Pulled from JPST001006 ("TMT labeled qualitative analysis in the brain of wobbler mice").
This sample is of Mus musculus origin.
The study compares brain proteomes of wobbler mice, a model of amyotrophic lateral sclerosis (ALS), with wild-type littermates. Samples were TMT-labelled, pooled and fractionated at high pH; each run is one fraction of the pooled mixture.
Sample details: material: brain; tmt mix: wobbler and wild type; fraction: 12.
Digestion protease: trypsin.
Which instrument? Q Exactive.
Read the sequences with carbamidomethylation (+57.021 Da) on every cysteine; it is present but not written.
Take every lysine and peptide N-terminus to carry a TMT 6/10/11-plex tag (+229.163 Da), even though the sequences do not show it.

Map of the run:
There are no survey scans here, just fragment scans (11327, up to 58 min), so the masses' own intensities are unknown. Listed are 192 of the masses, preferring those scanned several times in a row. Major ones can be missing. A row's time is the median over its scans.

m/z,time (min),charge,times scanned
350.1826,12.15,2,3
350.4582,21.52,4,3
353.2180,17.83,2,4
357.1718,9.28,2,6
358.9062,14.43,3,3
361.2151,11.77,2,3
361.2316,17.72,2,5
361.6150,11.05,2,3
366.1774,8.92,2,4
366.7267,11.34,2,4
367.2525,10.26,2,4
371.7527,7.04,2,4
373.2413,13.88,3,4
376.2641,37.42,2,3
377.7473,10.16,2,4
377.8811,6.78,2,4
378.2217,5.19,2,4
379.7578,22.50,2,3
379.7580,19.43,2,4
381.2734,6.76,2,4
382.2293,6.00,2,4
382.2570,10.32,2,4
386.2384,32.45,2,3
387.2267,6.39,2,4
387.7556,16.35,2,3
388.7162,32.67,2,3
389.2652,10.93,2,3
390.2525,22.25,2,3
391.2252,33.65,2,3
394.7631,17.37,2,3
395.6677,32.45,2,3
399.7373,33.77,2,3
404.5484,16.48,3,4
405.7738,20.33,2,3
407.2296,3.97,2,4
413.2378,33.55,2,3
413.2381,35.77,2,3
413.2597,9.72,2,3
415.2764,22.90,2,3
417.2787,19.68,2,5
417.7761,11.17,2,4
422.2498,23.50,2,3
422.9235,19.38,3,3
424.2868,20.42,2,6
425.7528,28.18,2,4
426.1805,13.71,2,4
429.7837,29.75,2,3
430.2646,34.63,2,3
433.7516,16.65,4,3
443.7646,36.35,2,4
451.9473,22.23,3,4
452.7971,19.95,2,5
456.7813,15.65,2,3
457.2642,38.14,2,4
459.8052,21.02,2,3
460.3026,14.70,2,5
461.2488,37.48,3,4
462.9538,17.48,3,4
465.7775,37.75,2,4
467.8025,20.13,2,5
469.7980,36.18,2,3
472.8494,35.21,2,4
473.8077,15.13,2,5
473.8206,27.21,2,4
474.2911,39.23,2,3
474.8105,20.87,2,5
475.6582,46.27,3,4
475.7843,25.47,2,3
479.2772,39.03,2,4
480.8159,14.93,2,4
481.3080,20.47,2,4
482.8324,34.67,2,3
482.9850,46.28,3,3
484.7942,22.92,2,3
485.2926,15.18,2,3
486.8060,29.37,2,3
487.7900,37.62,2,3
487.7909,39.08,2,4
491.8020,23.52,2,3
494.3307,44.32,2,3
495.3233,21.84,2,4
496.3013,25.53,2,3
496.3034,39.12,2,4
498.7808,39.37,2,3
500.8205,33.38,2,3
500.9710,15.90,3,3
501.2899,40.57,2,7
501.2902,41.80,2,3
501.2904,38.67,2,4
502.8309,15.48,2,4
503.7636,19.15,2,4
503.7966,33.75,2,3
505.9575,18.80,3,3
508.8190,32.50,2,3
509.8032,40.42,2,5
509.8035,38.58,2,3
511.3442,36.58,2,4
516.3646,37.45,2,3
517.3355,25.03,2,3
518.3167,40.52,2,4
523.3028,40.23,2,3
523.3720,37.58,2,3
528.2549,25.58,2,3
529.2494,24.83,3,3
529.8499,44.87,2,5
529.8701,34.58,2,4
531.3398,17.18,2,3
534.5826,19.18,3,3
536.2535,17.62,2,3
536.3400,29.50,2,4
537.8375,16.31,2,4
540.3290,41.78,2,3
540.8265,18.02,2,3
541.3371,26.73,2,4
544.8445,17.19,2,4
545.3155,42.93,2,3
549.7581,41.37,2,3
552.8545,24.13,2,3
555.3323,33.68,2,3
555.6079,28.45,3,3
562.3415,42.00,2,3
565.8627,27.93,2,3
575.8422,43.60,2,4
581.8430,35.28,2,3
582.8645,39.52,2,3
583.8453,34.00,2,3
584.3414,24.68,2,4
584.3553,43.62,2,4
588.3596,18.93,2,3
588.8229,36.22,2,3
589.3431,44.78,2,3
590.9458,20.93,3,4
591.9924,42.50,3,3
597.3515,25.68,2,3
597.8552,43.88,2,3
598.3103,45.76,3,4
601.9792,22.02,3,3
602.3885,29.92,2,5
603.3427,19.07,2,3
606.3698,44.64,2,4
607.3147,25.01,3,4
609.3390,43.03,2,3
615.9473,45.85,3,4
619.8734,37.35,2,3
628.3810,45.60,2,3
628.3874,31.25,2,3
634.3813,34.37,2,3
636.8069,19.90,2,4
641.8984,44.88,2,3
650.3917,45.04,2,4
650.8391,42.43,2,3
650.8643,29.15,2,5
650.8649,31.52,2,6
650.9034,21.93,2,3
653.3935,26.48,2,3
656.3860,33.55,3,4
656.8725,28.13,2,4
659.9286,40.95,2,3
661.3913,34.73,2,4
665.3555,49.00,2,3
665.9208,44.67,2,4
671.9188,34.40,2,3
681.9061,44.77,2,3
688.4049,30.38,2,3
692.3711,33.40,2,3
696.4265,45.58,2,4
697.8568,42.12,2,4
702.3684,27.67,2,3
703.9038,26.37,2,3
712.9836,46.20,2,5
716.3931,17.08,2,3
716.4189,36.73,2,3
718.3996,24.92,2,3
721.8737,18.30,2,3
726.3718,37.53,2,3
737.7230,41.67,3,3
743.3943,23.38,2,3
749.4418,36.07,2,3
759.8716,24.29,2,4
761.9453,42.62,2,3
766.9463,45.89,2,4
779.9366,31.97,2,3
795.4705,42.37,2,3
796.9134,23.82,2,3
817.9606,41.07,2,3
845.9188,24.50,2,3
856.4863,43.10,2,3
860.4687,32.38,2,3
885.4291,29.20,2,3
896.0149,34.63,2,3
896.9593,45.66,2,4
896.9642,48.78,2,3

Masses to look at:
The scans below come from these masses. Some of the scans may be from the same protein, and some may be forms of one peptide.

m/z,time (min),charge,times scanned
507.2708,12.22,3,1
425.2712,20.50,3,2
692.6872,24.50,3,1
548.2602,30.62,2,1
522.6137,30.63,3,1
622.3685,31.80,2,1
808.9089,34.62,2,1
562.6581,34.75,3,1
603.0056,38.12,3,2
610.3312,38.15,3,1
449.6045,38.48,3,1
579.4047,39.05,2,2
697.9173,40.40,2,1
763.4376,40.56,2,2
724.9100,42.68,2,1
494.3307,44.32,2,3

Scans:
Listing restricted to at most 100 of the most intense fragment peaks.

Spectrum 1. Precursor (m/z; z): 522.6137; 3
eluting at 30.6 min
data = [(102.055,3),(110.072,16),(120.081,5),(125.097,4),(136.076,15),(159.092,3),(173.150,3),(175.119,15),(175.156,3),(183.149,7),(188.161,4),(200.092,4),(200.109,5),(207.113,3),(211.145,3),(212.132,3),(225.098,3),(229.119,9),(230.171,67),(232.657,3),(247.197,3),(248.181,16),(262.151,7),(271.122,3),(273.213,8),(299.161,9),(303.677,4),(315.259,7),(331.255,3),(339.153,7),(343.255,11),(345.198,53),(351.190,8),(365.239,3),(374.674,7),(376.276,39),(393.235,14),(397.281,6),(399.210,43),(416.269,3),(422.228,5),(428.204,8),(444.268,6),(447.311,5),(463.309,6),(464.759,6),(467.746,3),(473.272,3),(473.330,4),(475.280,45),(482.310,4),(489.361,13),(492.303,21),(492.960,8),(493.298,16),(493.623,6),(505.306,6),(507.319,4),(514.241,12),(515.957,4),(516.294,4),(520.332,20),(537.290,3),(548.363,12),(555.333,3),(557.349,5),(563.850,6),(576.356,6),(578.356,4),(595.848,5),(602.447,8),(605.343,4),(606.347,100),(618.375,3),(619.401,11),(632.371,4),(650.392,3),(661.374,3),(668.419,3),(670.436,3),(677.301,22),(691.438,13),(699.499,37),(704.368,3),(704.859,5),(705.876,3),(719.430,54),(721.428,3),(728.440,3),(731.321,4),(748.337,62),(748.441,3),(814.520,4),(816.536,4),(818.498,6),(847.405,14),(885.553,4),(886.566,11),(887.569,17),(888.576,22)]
Peak annotations:
mz,ion
175.119,y1 +R
262.151,y2 +S
399.210,y3 +H
200.109,y3(2+)
514.241,y4 +D
677.301,y5 +Y
339.153,y5(2+)
748.337,y6 +A
374.674,y6(2+)
847.405,y7 +V
393.235,b1 +Y
492.303,b2 +V
606.347,b3 +N
719.430,b4 +I
818.498,b5 +V
365.239,a1
578.356,a3
691.438,a4
110.072,immonium H
136.076,immonium Y
230.171,cleaved tag
Match: YVNIVAYDHSR
ID confidence: firm
Other possibilities: none in contention
Source protein: Receptor-type tyrosine-protein phosphatase zeta (Ptprz1, B9EKR1)

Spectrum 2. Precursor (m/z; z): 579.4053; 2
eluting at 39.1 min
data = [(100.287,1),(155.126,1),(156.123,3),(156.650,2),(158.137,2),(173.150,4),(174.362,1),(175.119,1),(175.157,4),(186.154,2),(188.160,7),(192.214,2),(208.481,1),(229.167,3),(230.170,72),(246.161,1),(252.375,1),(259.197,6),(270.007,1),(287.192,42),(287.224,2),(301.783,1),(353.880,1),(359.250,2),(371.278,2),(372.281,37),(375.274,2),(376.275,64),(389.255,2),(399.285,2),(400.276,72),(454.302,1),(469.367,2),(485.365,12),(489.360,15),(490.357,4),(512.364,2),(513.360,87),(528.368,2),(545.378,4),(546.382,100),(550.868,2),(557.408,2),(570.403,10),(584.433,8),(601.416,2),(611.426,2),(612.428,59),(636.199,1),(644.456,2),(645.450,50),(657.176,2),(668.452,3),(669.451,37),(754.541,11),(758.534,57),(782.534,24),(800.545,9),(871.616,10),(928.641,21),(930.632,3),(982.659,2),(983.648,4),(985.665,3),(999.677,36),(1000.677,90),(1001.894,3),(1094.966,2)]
Peak annotations:
mz,ion
376.275,y1 +K
489.360,y2 +I
546.382,y3 +G
645.450,y4 +V
758.534,y5 +L
871.616,y6 +I
287.192,b1 +G
400.276,b2 +I
513.360,b3 +L
612.428,b4 +V
669.451,b5 +G
782.534,b6 +I
359.250,y1-NH3
528.368,y3-H2O
259.197,a1
372.281,a2
485.365,a3
584.433,a4
754.541,a6
570.403,p-H2O(2+)
230.170,cleaved tag
Match: GILVGIK
ID confidence: firm
Other possibilities: none in contention
Source protein: Fructose-bisphosphate aldolase C (Aldoc, P05063) (or a close relative)

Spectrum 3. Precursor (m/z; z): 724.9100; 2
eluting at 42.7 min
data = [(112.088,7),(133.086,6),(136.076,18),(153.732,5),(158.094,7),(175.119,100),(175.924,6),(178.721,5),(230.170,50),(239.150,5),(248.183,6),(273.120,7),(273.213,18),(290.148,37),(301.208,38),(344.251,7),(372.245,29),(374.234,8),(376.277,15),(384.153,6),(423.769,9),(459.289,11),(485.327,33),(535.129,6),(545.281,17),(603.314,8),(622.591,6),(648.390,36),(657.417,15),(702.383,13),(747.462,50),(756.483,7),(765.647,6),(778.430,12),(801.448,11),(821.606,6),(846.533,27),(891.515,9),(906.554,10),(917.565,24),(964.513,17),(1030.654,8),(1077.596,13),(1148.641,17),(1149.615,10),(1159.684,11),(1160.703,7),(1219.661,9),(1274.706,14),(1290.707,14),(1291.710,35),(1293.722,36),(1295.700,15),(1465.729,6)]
Peak annotations:
mz,ion
175.119,y1 +R
290.148,y2 +D
603.314,y5 +AIE
702.383,y6 +V
801.448,y7 +V
964.513,y8 +Y
1077.596,y9 +L
1148.641,y10 +A
301.208,b1 +A
372.245,b2 +A
485.327,b3 +L
648.390,b4 +Y
747.462,b5 +V
846.533,b6 +V
917.565,b7 +A
1030.654,b8 +I
1159.684,b9 +E
1274.706,b10 +D
158.094,y1-NH3
273.120,y2-NH3
273.213,a1
344.251,a2
112.088,immonium R-NH3
136.076,immonium Y
230.170,cleaved tag
Match: AALYVVAIEDR
ID confidence: good
Other possibilities: none in contention
Source protein: Protein arginine N-methyltransferase 8 (Prmt8, Q6PAK3)

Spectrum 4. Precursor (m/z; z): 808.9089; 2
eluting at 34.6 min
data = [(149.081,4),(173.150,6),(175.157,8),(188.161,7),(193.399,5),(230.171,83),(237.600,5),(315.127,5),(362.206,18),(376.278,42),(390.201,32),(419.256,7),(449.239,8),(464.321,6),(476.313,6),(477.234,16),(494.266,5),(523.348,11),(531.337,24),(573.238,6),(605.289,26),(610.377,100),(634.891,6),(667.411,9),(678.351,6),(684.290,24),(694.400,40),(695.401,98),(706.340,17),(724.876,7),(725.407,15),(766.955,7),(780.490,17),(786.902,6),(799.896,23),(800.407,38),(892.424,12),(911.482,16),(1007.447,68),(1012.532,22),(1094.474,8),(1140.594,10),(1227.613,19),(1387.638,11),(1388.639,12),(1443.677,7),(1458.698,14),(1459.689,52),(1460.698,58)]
Peak annotations:
mz,ion
376.278,y1 +K
523.348,y2 +F
610.377,y3 +S
725.407,y4 +D
911.482,y5 +W
1012.532,y6 +T
1140.594,y7 +Q
1227.613,y8 +S
390.201,b1 +C
477.234,b2 +S
605.289,b3 +Q
706.340,b4 +T
892.424,b5 +W
1007.447,b6 +D
1094.474,b7 +S
362.206,a1
449.239,a2
799.896,p-H2O(2+)
800.407,p-NH3(2+)
230.171,cleaved tag
Match: CSQTWDSFK
ID confidence: firm
Other possibilities: none in contention
Source protein: Contactin-associated protein-like 2 (Cntnap2, Q9CPW0)

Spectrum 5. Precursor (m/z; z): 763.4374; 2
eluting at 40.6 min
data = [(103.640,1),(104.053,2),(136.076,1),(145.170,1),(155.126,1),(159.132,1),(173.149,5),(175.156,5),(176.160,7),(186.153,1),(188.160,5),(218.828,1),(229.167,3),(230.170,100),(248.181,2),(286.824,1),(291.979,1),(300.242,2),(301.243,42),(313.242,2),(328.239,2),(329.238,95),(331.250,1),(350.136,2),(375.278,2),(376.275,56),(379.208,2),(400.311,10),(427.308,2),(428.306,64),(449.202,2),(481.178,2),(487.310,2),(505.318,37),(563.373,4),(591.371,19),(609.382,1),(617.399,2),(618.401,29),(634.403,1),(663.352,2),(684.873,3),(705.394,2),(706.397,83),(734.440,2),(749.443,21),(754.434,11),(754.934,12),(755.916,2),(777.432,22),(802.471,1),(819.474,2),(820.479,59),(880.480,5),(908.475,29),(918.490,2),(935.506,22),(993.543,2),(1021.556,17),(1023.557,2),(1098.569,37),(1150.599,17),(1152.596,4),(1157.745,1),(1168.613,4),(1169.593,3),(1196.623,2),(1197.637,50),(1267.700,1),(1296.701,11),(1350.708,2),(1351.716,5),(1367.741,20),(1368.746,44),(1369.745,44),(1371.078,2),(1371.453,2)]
Peak annotations:
mz,ion
376.275,y1 +K
505.318,y2 +E
618.401,y3 +I
749.443,y4 +M
820.479,y5 +A
935.506,y6 +D
1098.569,y7 +Y
1197.637,y8 +V
329.238,b1 +V
428.306,b2 +V
591.371,b3 +Y
706.397,b4 +D
777.432,b5 +A
908.475,b6 +M
1021.556,b7 +I
1150.599,b8 +E
487.310,y2-H2O
802.471,y5-H2O
301.243,a1
400.311,a2
563.373,a3
880.480,a6
754.434,p-H2O(2+)
350.136,internal YDA
449.202,internal VYDA
481.178,internal YDAM
104.053,immonium M
136.076,immonium Y
230.170,cleaved tag
754.934,p-H2O(2+) iso1
Match: VVYDAMIEK
ID confidence: firm
Other possibilities: none in contention
Source protein: Receptor-type tyrosine-protein phosphatase zeta (Ptprz1, B9EKR1)

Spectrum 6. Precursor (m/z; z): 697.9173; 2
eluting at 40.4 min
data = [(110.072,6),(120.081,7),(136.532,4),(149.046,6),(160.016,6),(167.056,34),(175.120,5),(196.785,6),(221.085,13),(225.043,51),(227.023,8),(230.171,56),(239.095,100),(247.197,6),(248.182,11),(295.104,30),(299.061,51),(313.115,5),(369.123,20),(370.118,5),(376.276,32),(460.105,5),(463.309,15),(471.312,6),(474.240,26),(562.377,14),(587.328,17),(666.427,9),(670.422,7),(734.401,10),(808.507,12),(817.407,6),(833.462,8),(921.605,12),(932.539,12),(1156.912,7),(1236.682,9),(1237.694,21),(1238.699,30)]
Peak annotations:
mz,ion
376.276,y1 +K
463.309,y2 +S
562.377,y3 +V
808.507,y5 +FV
921.605,y6 +L
474.240,b2 +ED
587.328,b3 +L
734.401,b4 +F
833.462,b5 +V
932.539,b6 +V
120.081,immonium F
230.171,cleaved tag
Match: EDLFVVSK
ID confidence: firm
Other possibilities: none in contention
Source protein: 1,5-anhydro-D-fructose reductase (Akr1e2, Q9DCT1)

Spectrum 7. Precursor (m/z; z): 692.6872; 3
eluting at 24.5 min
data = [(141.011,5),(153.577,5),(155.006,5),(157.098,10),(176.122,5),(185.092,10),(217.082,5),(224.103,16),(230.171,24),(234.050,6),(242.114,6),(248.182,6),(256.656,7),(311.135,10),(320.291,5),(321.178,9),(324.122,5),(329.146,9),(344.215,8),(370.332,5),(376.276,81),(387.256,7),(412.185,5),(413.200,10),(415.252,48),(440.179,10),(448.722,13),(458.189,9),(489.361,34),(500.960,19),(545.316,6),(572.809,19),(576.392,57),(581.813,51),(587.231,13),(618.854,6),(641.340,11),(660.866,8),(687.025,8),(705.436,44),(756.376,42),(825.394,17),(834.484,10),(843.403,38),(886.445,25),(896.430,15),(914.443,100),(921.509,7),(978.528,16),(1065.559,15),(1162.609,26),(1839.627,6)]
Peak annotations:
mz,ion
376.276,y1 +K
489.361,y2 +L
576.392,y3 +S
705.436,y4 +E
834.484,y5 +E
921.509,y6 +S
978.528,y7 +G
1065.559,y8 +S
1162.609,y9 +P
581.813,y9(2+)
344.215,b1 +N
415.252,b2 +A
641.340,b4 +PE
756.376,b5 +D
843.403,b6 +S
914.443,b7 +A
572.809,y9-H2O(2+)
825.394,b6-H2O
896.430,b7-H2O
387.256,a2
886.445,a7
687.025,p-NH3(3+)
157.098,internal PS-CO
185.092,internal PS
217.082,internal SE
224.103,internal PSG-H2O
242.114,internal PSG
329.146,internal PSGS
458.189,internal PSGSE
587.231,internal PSGSEE
230.171,cleaved tag
Match: NAPEDSAPSGSEESLK
ID confidence: firm
Other possibilities: none in contention
Source protein: Receptor-type tyrosine-protein phosphatase zeta (Ptprz1, B9EKR1)

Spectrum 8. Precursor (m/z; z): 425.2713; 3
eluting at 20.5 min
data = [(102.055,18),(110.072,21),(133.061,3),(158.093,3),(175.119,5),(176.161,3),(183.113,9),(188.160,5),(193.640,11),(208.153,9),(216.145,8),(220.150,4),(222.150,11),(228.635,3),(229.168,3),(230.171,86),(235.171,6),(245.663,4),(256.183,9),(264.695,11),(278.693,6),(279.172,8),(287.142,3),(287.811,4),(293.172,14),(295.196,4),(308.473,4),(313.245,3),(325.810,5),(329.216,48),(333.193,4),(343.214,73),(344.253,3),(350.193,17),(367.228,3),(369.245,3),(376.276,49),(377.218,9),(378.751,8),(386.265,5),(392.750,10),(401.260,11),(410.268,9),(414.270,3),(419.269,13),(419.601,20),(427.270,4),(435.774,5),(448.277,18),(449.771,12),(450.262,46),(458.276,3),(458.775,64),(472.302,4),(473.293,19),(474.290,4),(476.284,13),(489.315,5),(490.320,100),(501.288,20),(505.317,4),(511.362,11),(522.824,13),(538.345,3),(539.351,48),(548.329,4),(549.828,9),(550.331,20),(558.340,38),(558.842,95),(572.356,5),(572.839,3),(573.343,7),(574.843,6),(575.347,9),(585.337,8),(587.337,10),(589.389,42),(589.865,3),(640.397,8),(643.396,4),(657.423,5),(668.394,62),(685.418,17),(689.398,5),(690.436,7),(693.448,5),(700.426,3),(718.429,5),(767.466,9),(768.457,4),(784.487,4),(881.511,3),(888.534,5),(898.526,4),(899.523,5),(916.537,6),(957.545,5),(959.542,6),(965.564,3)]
Peak annotations:
mz,ion
376.276,y1 +K
490.320,y2 +N
245.663,y2(2+)
589.389,y3 +V
295.196,y3(2+)
718.429,y4 +E
888.534,y6 +GL
386.265,b1 +R
193.640,b1(2+)
222.150,b2(2+) +G
278.693,b3(2+) +L
685.418,b4 +E
343.214,b4(2+)
784.487,b5 +V
392.750,b5(2+)
898.526,b6 +N
449.771,b6(2+)
473.293,y2-NH3
572.356,y3-NH3
700.426,y4-H2O
435.774,y6-H2O(2+)
539.351,b3-NH3
668.394,b4-NH3
767.466,b5-NH3
881.511,b6-NH3
657.423,a4
419.269,p-H2O(3+)
419.601,p-NH3(3+)
102.055,immonium E
230.171,cleaved tag
Match: RGLEVNK
ID confidence: firm
Other possibilities: none in contention
Source protein: Coronin-1A (Coro1a, O89053)

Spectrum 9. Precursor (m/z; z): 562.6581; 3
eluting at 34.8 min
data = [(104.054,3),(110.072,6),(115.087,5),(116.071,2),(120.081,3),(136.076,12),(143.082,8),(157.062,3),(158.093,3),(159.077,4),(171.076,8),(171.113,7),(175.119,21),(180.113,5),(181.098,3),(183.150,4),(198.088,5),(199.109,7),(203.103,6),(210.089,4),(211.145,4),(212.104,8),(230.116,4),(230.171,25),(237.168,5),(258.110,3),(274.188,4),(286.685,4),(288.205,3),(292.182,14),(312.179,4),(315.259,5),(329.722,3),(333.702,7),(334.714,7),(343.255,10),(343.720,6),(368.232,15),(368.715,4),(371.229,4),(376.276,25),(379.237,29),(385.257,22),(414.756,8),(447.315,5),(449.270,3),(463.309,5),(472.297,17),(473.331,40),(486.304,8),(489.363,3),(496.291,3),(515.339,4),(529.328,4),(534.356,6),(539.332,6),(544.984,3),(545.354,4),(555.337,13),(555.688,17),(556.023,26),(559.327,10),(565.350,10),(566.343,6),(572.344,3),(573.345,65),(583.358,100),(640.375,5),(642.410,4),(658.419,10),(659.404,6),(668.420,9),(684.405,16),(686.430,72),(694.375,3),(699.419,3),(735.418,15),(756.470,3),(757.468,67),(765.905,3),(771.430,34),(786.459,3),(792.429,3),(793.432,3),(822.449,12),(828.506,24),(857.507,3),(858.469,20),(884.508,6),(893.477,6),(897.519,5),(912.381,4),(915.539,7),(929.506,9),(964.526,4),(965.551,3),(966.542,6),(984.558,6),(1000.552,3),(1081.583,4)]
Peak annotations:
mz,ion
175.119,y1 +R
288.205,y2 +I
385.257,y3 +P
486.304,y4 +T
583.358,y5 +P
292.182,y5(2+)
684.405,y6 +T
771.430,y7 +S
858.469,y8 +S
929.506,y9 +A
1000.552,y10 +A
343.255,b1 +I
472.297,b2 +E
573.345,b3 +T
686.430,b4 +I
757.468,b5 +A
828.506,b6 +A
915.539,b7 +S
158.093,y1-NH3
368.232,y3-NH3
565.350,y5-H2O
333.702,y6-H2O(2+)
555.337,b3-H2O
668.420,b4-H2O
897.519,b7-H2O
984.558,b8-H2O
315.259,a1
545.354,a3
115.087,internal AA-CO
143.082,internal AA
159.077,internal AS
171.113,internal TP-CO
181.098,internal TP-H2O
183.150,internal PI-CO
199.109,internal TP
211.145,internal PI
212.104,internal AAS-H2O
230.116,internal AAS
230.171,cleaved tag
Match: IETIAASSTPTPIR
ID confidence: firm
Other possibilities: none in contention
Source protein: Arf-GAP with GTPase, ANK repeat and PH domain-containing protein 3 (Agap3, Q8VHH5)

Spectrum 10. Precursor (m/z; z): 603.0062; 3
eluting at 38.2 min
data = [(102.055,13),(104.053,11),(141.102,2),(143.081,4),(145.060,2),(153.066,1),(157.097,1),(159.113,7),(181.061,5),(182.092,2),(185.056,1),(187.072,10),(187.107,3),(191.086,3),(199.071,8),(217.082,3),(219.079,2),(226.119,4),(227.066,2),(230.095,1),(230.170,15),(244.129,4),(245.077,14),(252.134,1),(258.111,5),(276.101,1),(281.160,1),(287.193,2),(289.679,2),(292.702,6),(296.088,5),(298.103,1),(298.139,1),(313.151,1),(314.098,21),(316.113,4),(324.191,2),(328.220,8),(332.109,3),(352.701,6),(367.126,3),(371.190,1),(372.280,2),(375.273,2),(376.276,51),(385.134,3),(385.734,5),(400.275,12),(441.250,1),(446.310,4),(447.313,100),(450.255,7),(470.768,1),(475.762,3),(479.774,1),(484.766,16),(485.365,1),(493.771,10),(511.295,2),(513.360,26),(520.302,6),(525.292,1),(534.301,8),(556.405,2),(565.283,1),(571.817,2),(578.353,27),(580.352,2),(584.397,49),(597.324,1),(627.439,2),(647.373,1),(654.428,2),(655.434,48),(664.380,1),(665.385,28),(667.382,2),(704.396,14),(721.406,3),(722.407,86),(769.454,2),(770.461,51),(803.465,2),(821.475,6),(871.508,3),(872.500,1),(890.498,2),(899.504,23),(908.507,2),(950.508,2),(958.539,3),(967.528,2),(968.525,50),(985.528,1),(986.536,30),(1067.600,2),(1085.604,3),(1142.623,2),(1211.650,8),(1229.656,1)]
Peak annotations:
mz,ion
376.276,y1 +K
447.313,y2 +A
578.353,y3 +M
289.679,y3(2+)
665.385,y4 +S
722.407,y5 +G
821.475,y6 +V
908.507,y7 +S
287.193,b1 +G
400.275,b2 +I
513.360,b3 +L
584.397,b4 +A
655.434,b5 +A
770.461,b6 +D
899.504,b7 +E
986.536,b8 +S
1085.604,b9 +V
1142.623,b10 +G
1229.656,b11 +S
647.373,y4-H2O
324.191,y4-H2O(2+)
704.396,y5-H2O
352.701,y5-H2O(2+)
803.465,y6-H2O
890.498,y7-H2O
968.525,b8-H2O
1067.600,b9-H2O
1211.650,b11-H2O
372.280,a2
485.365,a3
556.405,a4
627.439,a5
871.508,a7
958.539,a8
597.324,p-NH3(3+)
143.081,internal AA
145.060,internal GS
157.097,internal VG
159.113,internal SV-CO
187.072,internal AD
187.107,internal SV
191.086,internal SM-CO
199.071,internal ES-H2O
217.082,internal ES
219.079,internal SM
226.119,internal SVG-H2O
227.066,internal DE-H2O
244.129,internal SVG
245.077,internal DE
276.101,internal GSM
298.103,internal ADE-H2O
314.098,internal DES-H2O
316.113,internal ADE
332.109,internal DES
371.190,internal LAAD
102.055,immonium E
104.053,immonium M
230.170,cleaved tag
Match: GILAADESVGSMAK
ID confidence: firm
Other possibilities: none in contention
Source protein: Fructose-bisphosphate aldolase C (Aldoc, P05063)

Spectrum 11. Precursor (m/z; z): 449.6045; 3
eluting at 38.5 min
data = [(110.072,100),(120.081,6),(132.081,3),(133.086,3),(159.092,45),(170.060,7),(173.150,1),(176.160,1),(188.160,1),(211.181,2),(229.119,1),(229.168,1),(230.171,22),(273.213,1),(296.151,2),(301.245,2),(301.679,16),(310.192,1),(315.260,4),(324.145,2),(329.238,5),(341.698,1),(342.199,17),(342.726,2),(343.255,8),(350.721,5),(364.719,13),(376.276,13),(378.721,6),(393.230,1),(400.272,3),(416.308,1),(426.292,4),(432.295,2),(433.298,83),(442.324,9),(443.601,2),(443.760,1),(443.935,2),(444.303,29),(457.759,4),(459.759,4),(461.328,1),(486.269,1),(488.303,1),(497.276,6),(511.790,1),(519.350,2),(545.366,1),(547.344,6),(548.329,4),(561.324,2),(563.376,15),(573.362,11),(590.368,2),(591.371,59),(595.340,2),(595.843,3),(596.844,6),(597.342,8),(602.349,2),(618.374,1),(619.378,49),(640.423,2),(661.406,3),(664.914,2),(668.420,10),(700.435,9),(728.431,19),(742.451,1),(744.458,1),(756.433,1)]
Peak annotations:
mz,ion
376.276,y1 +K
433.298,y2 +G
619.378,y3 +W
310.192,y3(2+)
756.433,y4 +H
378.721,y4(2+)
343.255,b1 +I
444.303,b2 +T
591.371,b3 +F
728.431,b4 +H
364.719,b4(2+)
457.759,b5(2+) +W
486.269,b6(2+) +G
602.349,y3-NH3
301.679,y3-NH3(2+)
426.292,b2-H2O
573.362,b3-H2O
315.260,a1
416.308,a2
563.376,a3
700.435,a4
443.601,p-H2O(3+)
296.151,internal HW-CO
324.145,internal HW
110.072,immonium H
120.081,immonium F
159.092,immonium W
230.171,cleaved tag
443.935,p-H2O(3+) iso1
Match: ITFHWGK
ID confidence: firm
Other possibilities: none in contention
Source protein: Receptor-type tyrosine-protein phosphatase zeta (Ptprz1, B9EKR1)

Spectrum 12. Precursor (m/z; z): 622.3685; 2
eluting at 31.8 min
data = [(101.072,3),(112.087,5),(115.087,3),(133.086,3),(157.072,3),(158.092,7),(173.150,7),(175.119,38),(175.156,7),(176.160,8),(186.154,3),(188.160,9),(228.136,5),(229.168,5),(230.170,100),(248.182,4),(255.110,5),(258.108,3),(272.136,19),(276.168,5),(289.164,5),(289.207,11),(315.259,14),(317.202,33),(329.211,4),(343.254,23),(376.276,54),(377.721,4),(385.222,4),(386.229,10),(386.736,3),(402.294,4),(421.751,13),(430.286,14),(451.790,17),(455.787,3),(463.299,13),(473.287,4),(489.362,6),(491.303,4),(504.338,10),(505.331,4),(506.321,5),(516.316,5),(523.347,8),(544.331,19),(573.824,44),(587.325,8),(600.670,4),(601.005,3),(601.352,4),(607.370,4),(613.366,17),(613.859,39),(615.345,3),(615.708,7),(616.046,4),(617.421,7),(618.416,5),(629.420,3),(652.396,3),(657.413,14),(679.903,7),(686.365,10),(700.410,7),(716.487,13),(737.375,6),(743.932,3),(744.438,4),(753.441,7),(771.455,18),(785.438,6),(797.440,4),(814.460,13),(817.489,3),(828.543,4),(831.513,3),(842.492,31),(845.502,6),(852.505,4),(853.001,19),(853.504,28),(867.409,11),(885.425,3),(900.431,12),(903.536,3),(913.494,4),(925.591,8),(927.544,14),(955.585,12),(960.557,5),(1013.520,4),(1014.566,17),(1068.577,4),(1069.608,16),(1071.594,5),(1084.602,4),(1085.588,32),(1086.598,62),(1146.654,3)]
Peak annotations:
mz,ion
175.119,y1 +R
289.164,y2 +N
473.287,y4 +AI
587.325,y5 +N
700.410,y6 +L
814.460,y7 +N
927.544,y8 +L
317.202,b1 +S
430.286,b2 +L
544.331,b3 +N
657.413,b4 +L
771.455,b5 +N
842.492,b6 +A
955.585,b7 +I
1069.608,b8 +N
158.092,y1-NH3
272.136,y2-NH3
385.222,y3-NH3
753.441,b5-H2O
289.207,a1
402.294,a2
629.420,a4
613.366,p-H2O(2+)
613.859,p-NH3(2+)
112.087,immonium R-NH3
230.170,cleaved tag
Match: SLNLNAINR
ID confidence: firm
Other possibilities: none in contention
Source protein: Fructose-bisphosphate aldolase C (Aldoc, P05063)

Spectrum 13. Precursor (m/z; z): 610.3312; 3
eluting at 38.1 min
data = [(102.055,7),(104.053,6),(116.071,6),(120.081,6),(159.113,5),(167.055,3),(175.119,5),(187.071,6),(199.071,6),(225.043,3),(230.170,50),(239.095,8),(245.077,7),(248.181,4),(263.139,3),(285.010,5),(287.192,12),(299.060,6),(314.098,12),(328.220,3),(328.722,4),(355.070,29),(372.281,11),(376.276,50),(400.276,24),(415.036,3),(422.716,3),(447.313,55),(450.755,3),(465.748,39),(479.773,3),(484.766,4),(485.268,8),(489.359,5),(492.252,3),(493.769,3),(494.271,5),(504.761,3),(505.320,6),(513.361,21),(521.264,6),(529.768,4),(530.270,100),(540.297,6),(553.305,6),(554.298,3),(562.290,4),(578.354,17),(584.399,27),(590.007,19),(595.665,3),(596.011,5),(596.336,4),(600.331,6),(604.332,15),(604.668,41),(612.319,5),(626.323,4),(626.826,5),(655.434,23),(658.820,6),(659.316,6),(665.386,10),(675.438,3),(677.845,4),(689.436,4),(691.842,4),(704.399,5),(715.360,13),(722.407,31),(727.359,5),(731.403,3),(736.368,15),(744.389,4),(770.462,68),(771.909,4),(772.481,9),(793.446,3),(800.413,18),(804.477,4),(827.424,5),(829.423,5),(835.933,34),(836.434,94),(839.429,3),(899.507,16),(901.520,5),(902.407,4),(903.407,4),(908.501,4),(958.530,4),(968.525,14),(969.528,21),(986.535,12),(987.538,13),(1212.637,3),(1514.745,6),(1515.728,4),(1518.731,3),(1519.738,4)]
Peak annotations: -
Match: no peptide assigned

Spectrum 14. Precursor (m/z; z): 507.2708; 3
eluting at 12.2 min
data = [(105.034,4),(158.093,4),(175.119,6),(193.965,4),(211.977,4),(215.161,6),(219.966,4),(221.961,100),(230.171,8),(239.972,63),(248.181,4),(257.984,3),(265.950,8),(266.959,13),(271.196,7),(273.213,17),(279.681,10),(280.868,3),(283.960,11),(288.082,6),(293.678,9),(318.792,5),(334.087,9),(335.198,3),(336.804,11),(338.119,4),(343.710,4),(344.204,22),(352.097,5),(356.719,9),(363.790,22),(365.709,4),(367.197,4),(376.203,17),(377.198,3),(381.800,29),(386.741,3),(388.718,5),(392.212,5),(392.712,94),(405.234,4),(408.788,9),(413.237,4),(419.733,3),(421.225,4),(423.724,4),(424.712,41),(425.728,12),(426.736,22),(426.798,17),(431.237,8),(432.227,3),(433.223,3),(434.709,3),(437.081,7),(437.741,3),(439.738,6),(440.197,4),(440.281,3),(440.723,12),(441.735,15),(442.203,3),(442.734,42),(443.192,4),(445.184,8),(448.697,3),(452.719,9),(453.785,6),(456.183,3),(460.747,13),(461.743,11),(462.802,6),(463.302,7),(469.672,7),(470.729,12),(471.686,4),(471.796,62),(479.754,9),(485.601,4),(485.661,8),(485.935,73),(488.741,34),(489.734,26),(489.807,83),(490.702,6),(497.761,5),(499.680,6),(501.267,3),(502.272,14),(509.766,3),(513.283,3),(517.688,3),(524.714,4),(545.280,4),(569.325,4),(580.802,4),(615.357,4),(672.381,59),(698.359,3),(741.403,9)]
Peak annotations:
mz,ion
175.119,y1 +R
431.237,y4 +AQG
502.272,y5 +A
615.357,y6 +L
672.381,y7 +G
293.678,b3(2+) +RAE
367.197,b4(2+) +M(+15.99)
424.712,b5(2+) +N(+0.98)
509.766,b7(2+) +GL
545.280,b8(2+) +A
580.802,b9(2+) +A
158.093,y1-NH3
440.281,b2-NH3
569.325,b3-NH3
485.935,p-CH4SO(3+)
501.267,p-H2O(3+)
230.171,cleaved tag
Match: RAEM(+15.99)N(+0.98)GLAAQGR
ID confidence: tentative
Other possibilities: none in contention
Source protein: Fructose-bisphosphate aldolase C (Aldoc, P05063), if the peptide is right

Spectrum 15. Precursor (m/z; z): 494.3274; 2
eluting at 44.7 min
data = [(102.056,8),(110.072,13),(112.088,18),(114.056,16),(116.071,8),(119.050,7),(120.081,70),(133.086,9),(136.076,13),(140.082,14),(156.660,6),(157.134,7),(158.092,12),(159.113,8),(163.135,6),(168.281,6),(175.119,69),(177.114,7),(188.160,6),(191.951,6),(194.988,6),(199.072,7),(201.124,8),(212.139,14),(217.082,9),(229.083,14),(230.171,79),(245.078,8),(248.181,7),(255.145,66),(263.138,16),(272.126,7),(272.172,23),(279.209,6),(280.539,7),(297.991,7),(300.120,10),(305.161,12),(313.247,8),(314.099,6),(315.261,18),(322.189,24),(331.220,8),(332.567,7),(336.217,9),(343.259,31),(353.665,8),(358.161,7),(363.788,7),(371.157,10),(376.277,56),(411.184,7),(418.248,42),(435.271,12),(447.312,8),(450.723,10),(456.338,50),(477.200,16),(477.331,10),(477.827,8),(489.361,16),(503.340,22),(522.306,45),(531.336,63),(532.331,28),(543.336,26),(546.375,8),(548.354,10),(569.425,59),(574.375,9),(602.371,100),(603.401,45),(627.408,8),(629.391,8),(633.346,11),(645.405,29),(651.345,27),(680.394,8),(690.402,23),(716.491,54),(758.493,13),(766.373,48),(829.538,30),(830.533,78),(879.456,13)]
Peak annotations:
mz,ion
263.138,y2 +ML
645.405,y6
343.259,b1 +L
456.338,b2 +L
315.261,a1
230.171,cleaved tag
Match: LLGVLML
ID confidence: fair
Other possibilities: none in contention
Source protein: Protein patched homolog 1 (Ptch1, Q61115) (or a close relative), if the peptide is right

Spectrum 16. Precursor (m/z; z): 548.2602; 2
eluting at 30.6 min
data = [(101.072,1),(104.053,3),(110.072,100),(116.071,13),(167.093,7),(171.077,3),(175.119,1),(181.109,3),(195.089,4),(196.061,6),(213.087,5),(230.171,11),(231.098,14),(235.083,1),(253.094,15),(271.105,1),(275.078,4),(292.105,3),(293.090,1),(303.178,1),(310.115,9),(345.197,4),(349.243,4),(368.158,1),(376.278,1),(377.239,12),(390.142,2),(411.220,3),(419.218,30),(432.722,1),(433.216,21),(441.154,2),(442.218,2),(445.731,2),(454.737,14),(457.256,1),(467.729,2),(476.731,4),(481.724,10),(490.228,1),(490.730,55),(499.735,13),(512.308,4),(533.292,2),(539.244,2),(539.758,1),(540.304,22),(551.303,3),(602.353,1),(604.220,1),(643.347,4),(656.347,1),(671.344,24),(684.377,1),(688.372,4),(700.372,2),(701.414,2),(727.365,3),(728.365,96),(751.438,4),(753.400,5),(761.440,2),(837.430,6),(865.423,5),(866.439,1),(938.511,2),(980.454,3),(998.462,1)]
Peak annotations:
mz,ion
116.071,y1 +P
231.098,y2 +D
368.158,y3 +H
377.239,b1 +F
540.304,b2 +Y
671.344,b3 +M
728.365,b4 +G
865.423,b5 +H
433.216,b5(2+)
980.454,b6 +D
490.730,b6(2+)
213.087,y2-H2O
481.724,b6-H2O(2+)
349.243,a1
512.308,a2
643.347,a3
700.372,a4
837.430,a5
167.093,internal GH-CO
195.089,internal GH
253.094,internal HD
310.115,internal GHD
441.154,internal MGHD
104.053,immonium M
110.072,immonium H
230.171,cleaved tag
Match: FYMGHDP
ID confidence: firm
Other possibilities: none in contention
Source protein: NADH dehydrogenase [ubiquinone] 1 alpha subcomplex subunit 6 (Ndufa6, Q9CQZ5)

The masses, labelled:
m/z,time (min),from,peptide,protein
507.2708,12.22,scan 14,RAEM(+15.99)N(+0.98)GLAAQGR (uncertain),"Aldoc, if the peptide is right"
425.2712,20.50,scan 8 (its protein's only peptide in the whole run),RGLEVNK,Coro1a (rests on one peptide)
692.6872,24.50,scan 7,NAPEDSAPSGSEESLK,Ptprz1
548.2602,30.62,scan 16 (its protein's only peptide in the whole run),FYMGHDP,Ndufa6 (rests on one peptide)
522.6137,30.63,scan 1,YVNIVAYDHSR,Ptprz1
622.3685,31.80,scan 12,SLNLNAINR,Aldoc
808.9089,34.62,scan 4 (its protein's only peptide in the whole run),CSQTWDSFK,Cntnap2 (rests on one peptide)
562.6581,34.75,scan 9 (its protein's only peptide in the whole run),IETIAASSTPTPIR,Agap3 (rests on one peptide)
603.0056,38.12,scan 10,GILAADESVGSMAK,Aldoc
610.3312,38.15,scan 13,not assigned,-
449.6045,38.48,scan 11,ITFHWGK,Ptprz1
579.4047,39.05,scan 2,GILVGIK,Aldoc (or a close relative)
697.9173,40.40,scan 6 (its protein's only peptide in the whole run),EDLFVVSK,Akr1e2 (rests on one peptide)
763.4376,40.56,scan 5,VVYDAMIEK,Ptprz1
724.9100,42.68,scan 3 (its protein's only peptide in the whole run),AALYVVAIEDR,Prmt8 (rests on one peptide)
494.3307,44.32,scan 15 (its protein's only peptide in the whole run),LLGVLML (uncertain),"Ptch1 (or a close relative), if the peptide is right (rests on one peptide)"

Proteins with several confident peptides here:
- Scans 1, 5, 7 and 11: 4 peptides of Receptor-type tyrosine-protein phosphatase zeta (Ptprz1, B9EKR1). These scans cover residues 126-132, 337-345, 637-652 and 1753-1763 of its 2312 residues.
- Scans 2, 10 and 12: 3 peptides of Fructose-bisphosphate aldolase C (Aldoc, P05063). These scans cover residues 29-42, 102-108 and 281-289 of its 363 residues. 1 of the peptides could also come from a close relative. Scan 14 may belong here too.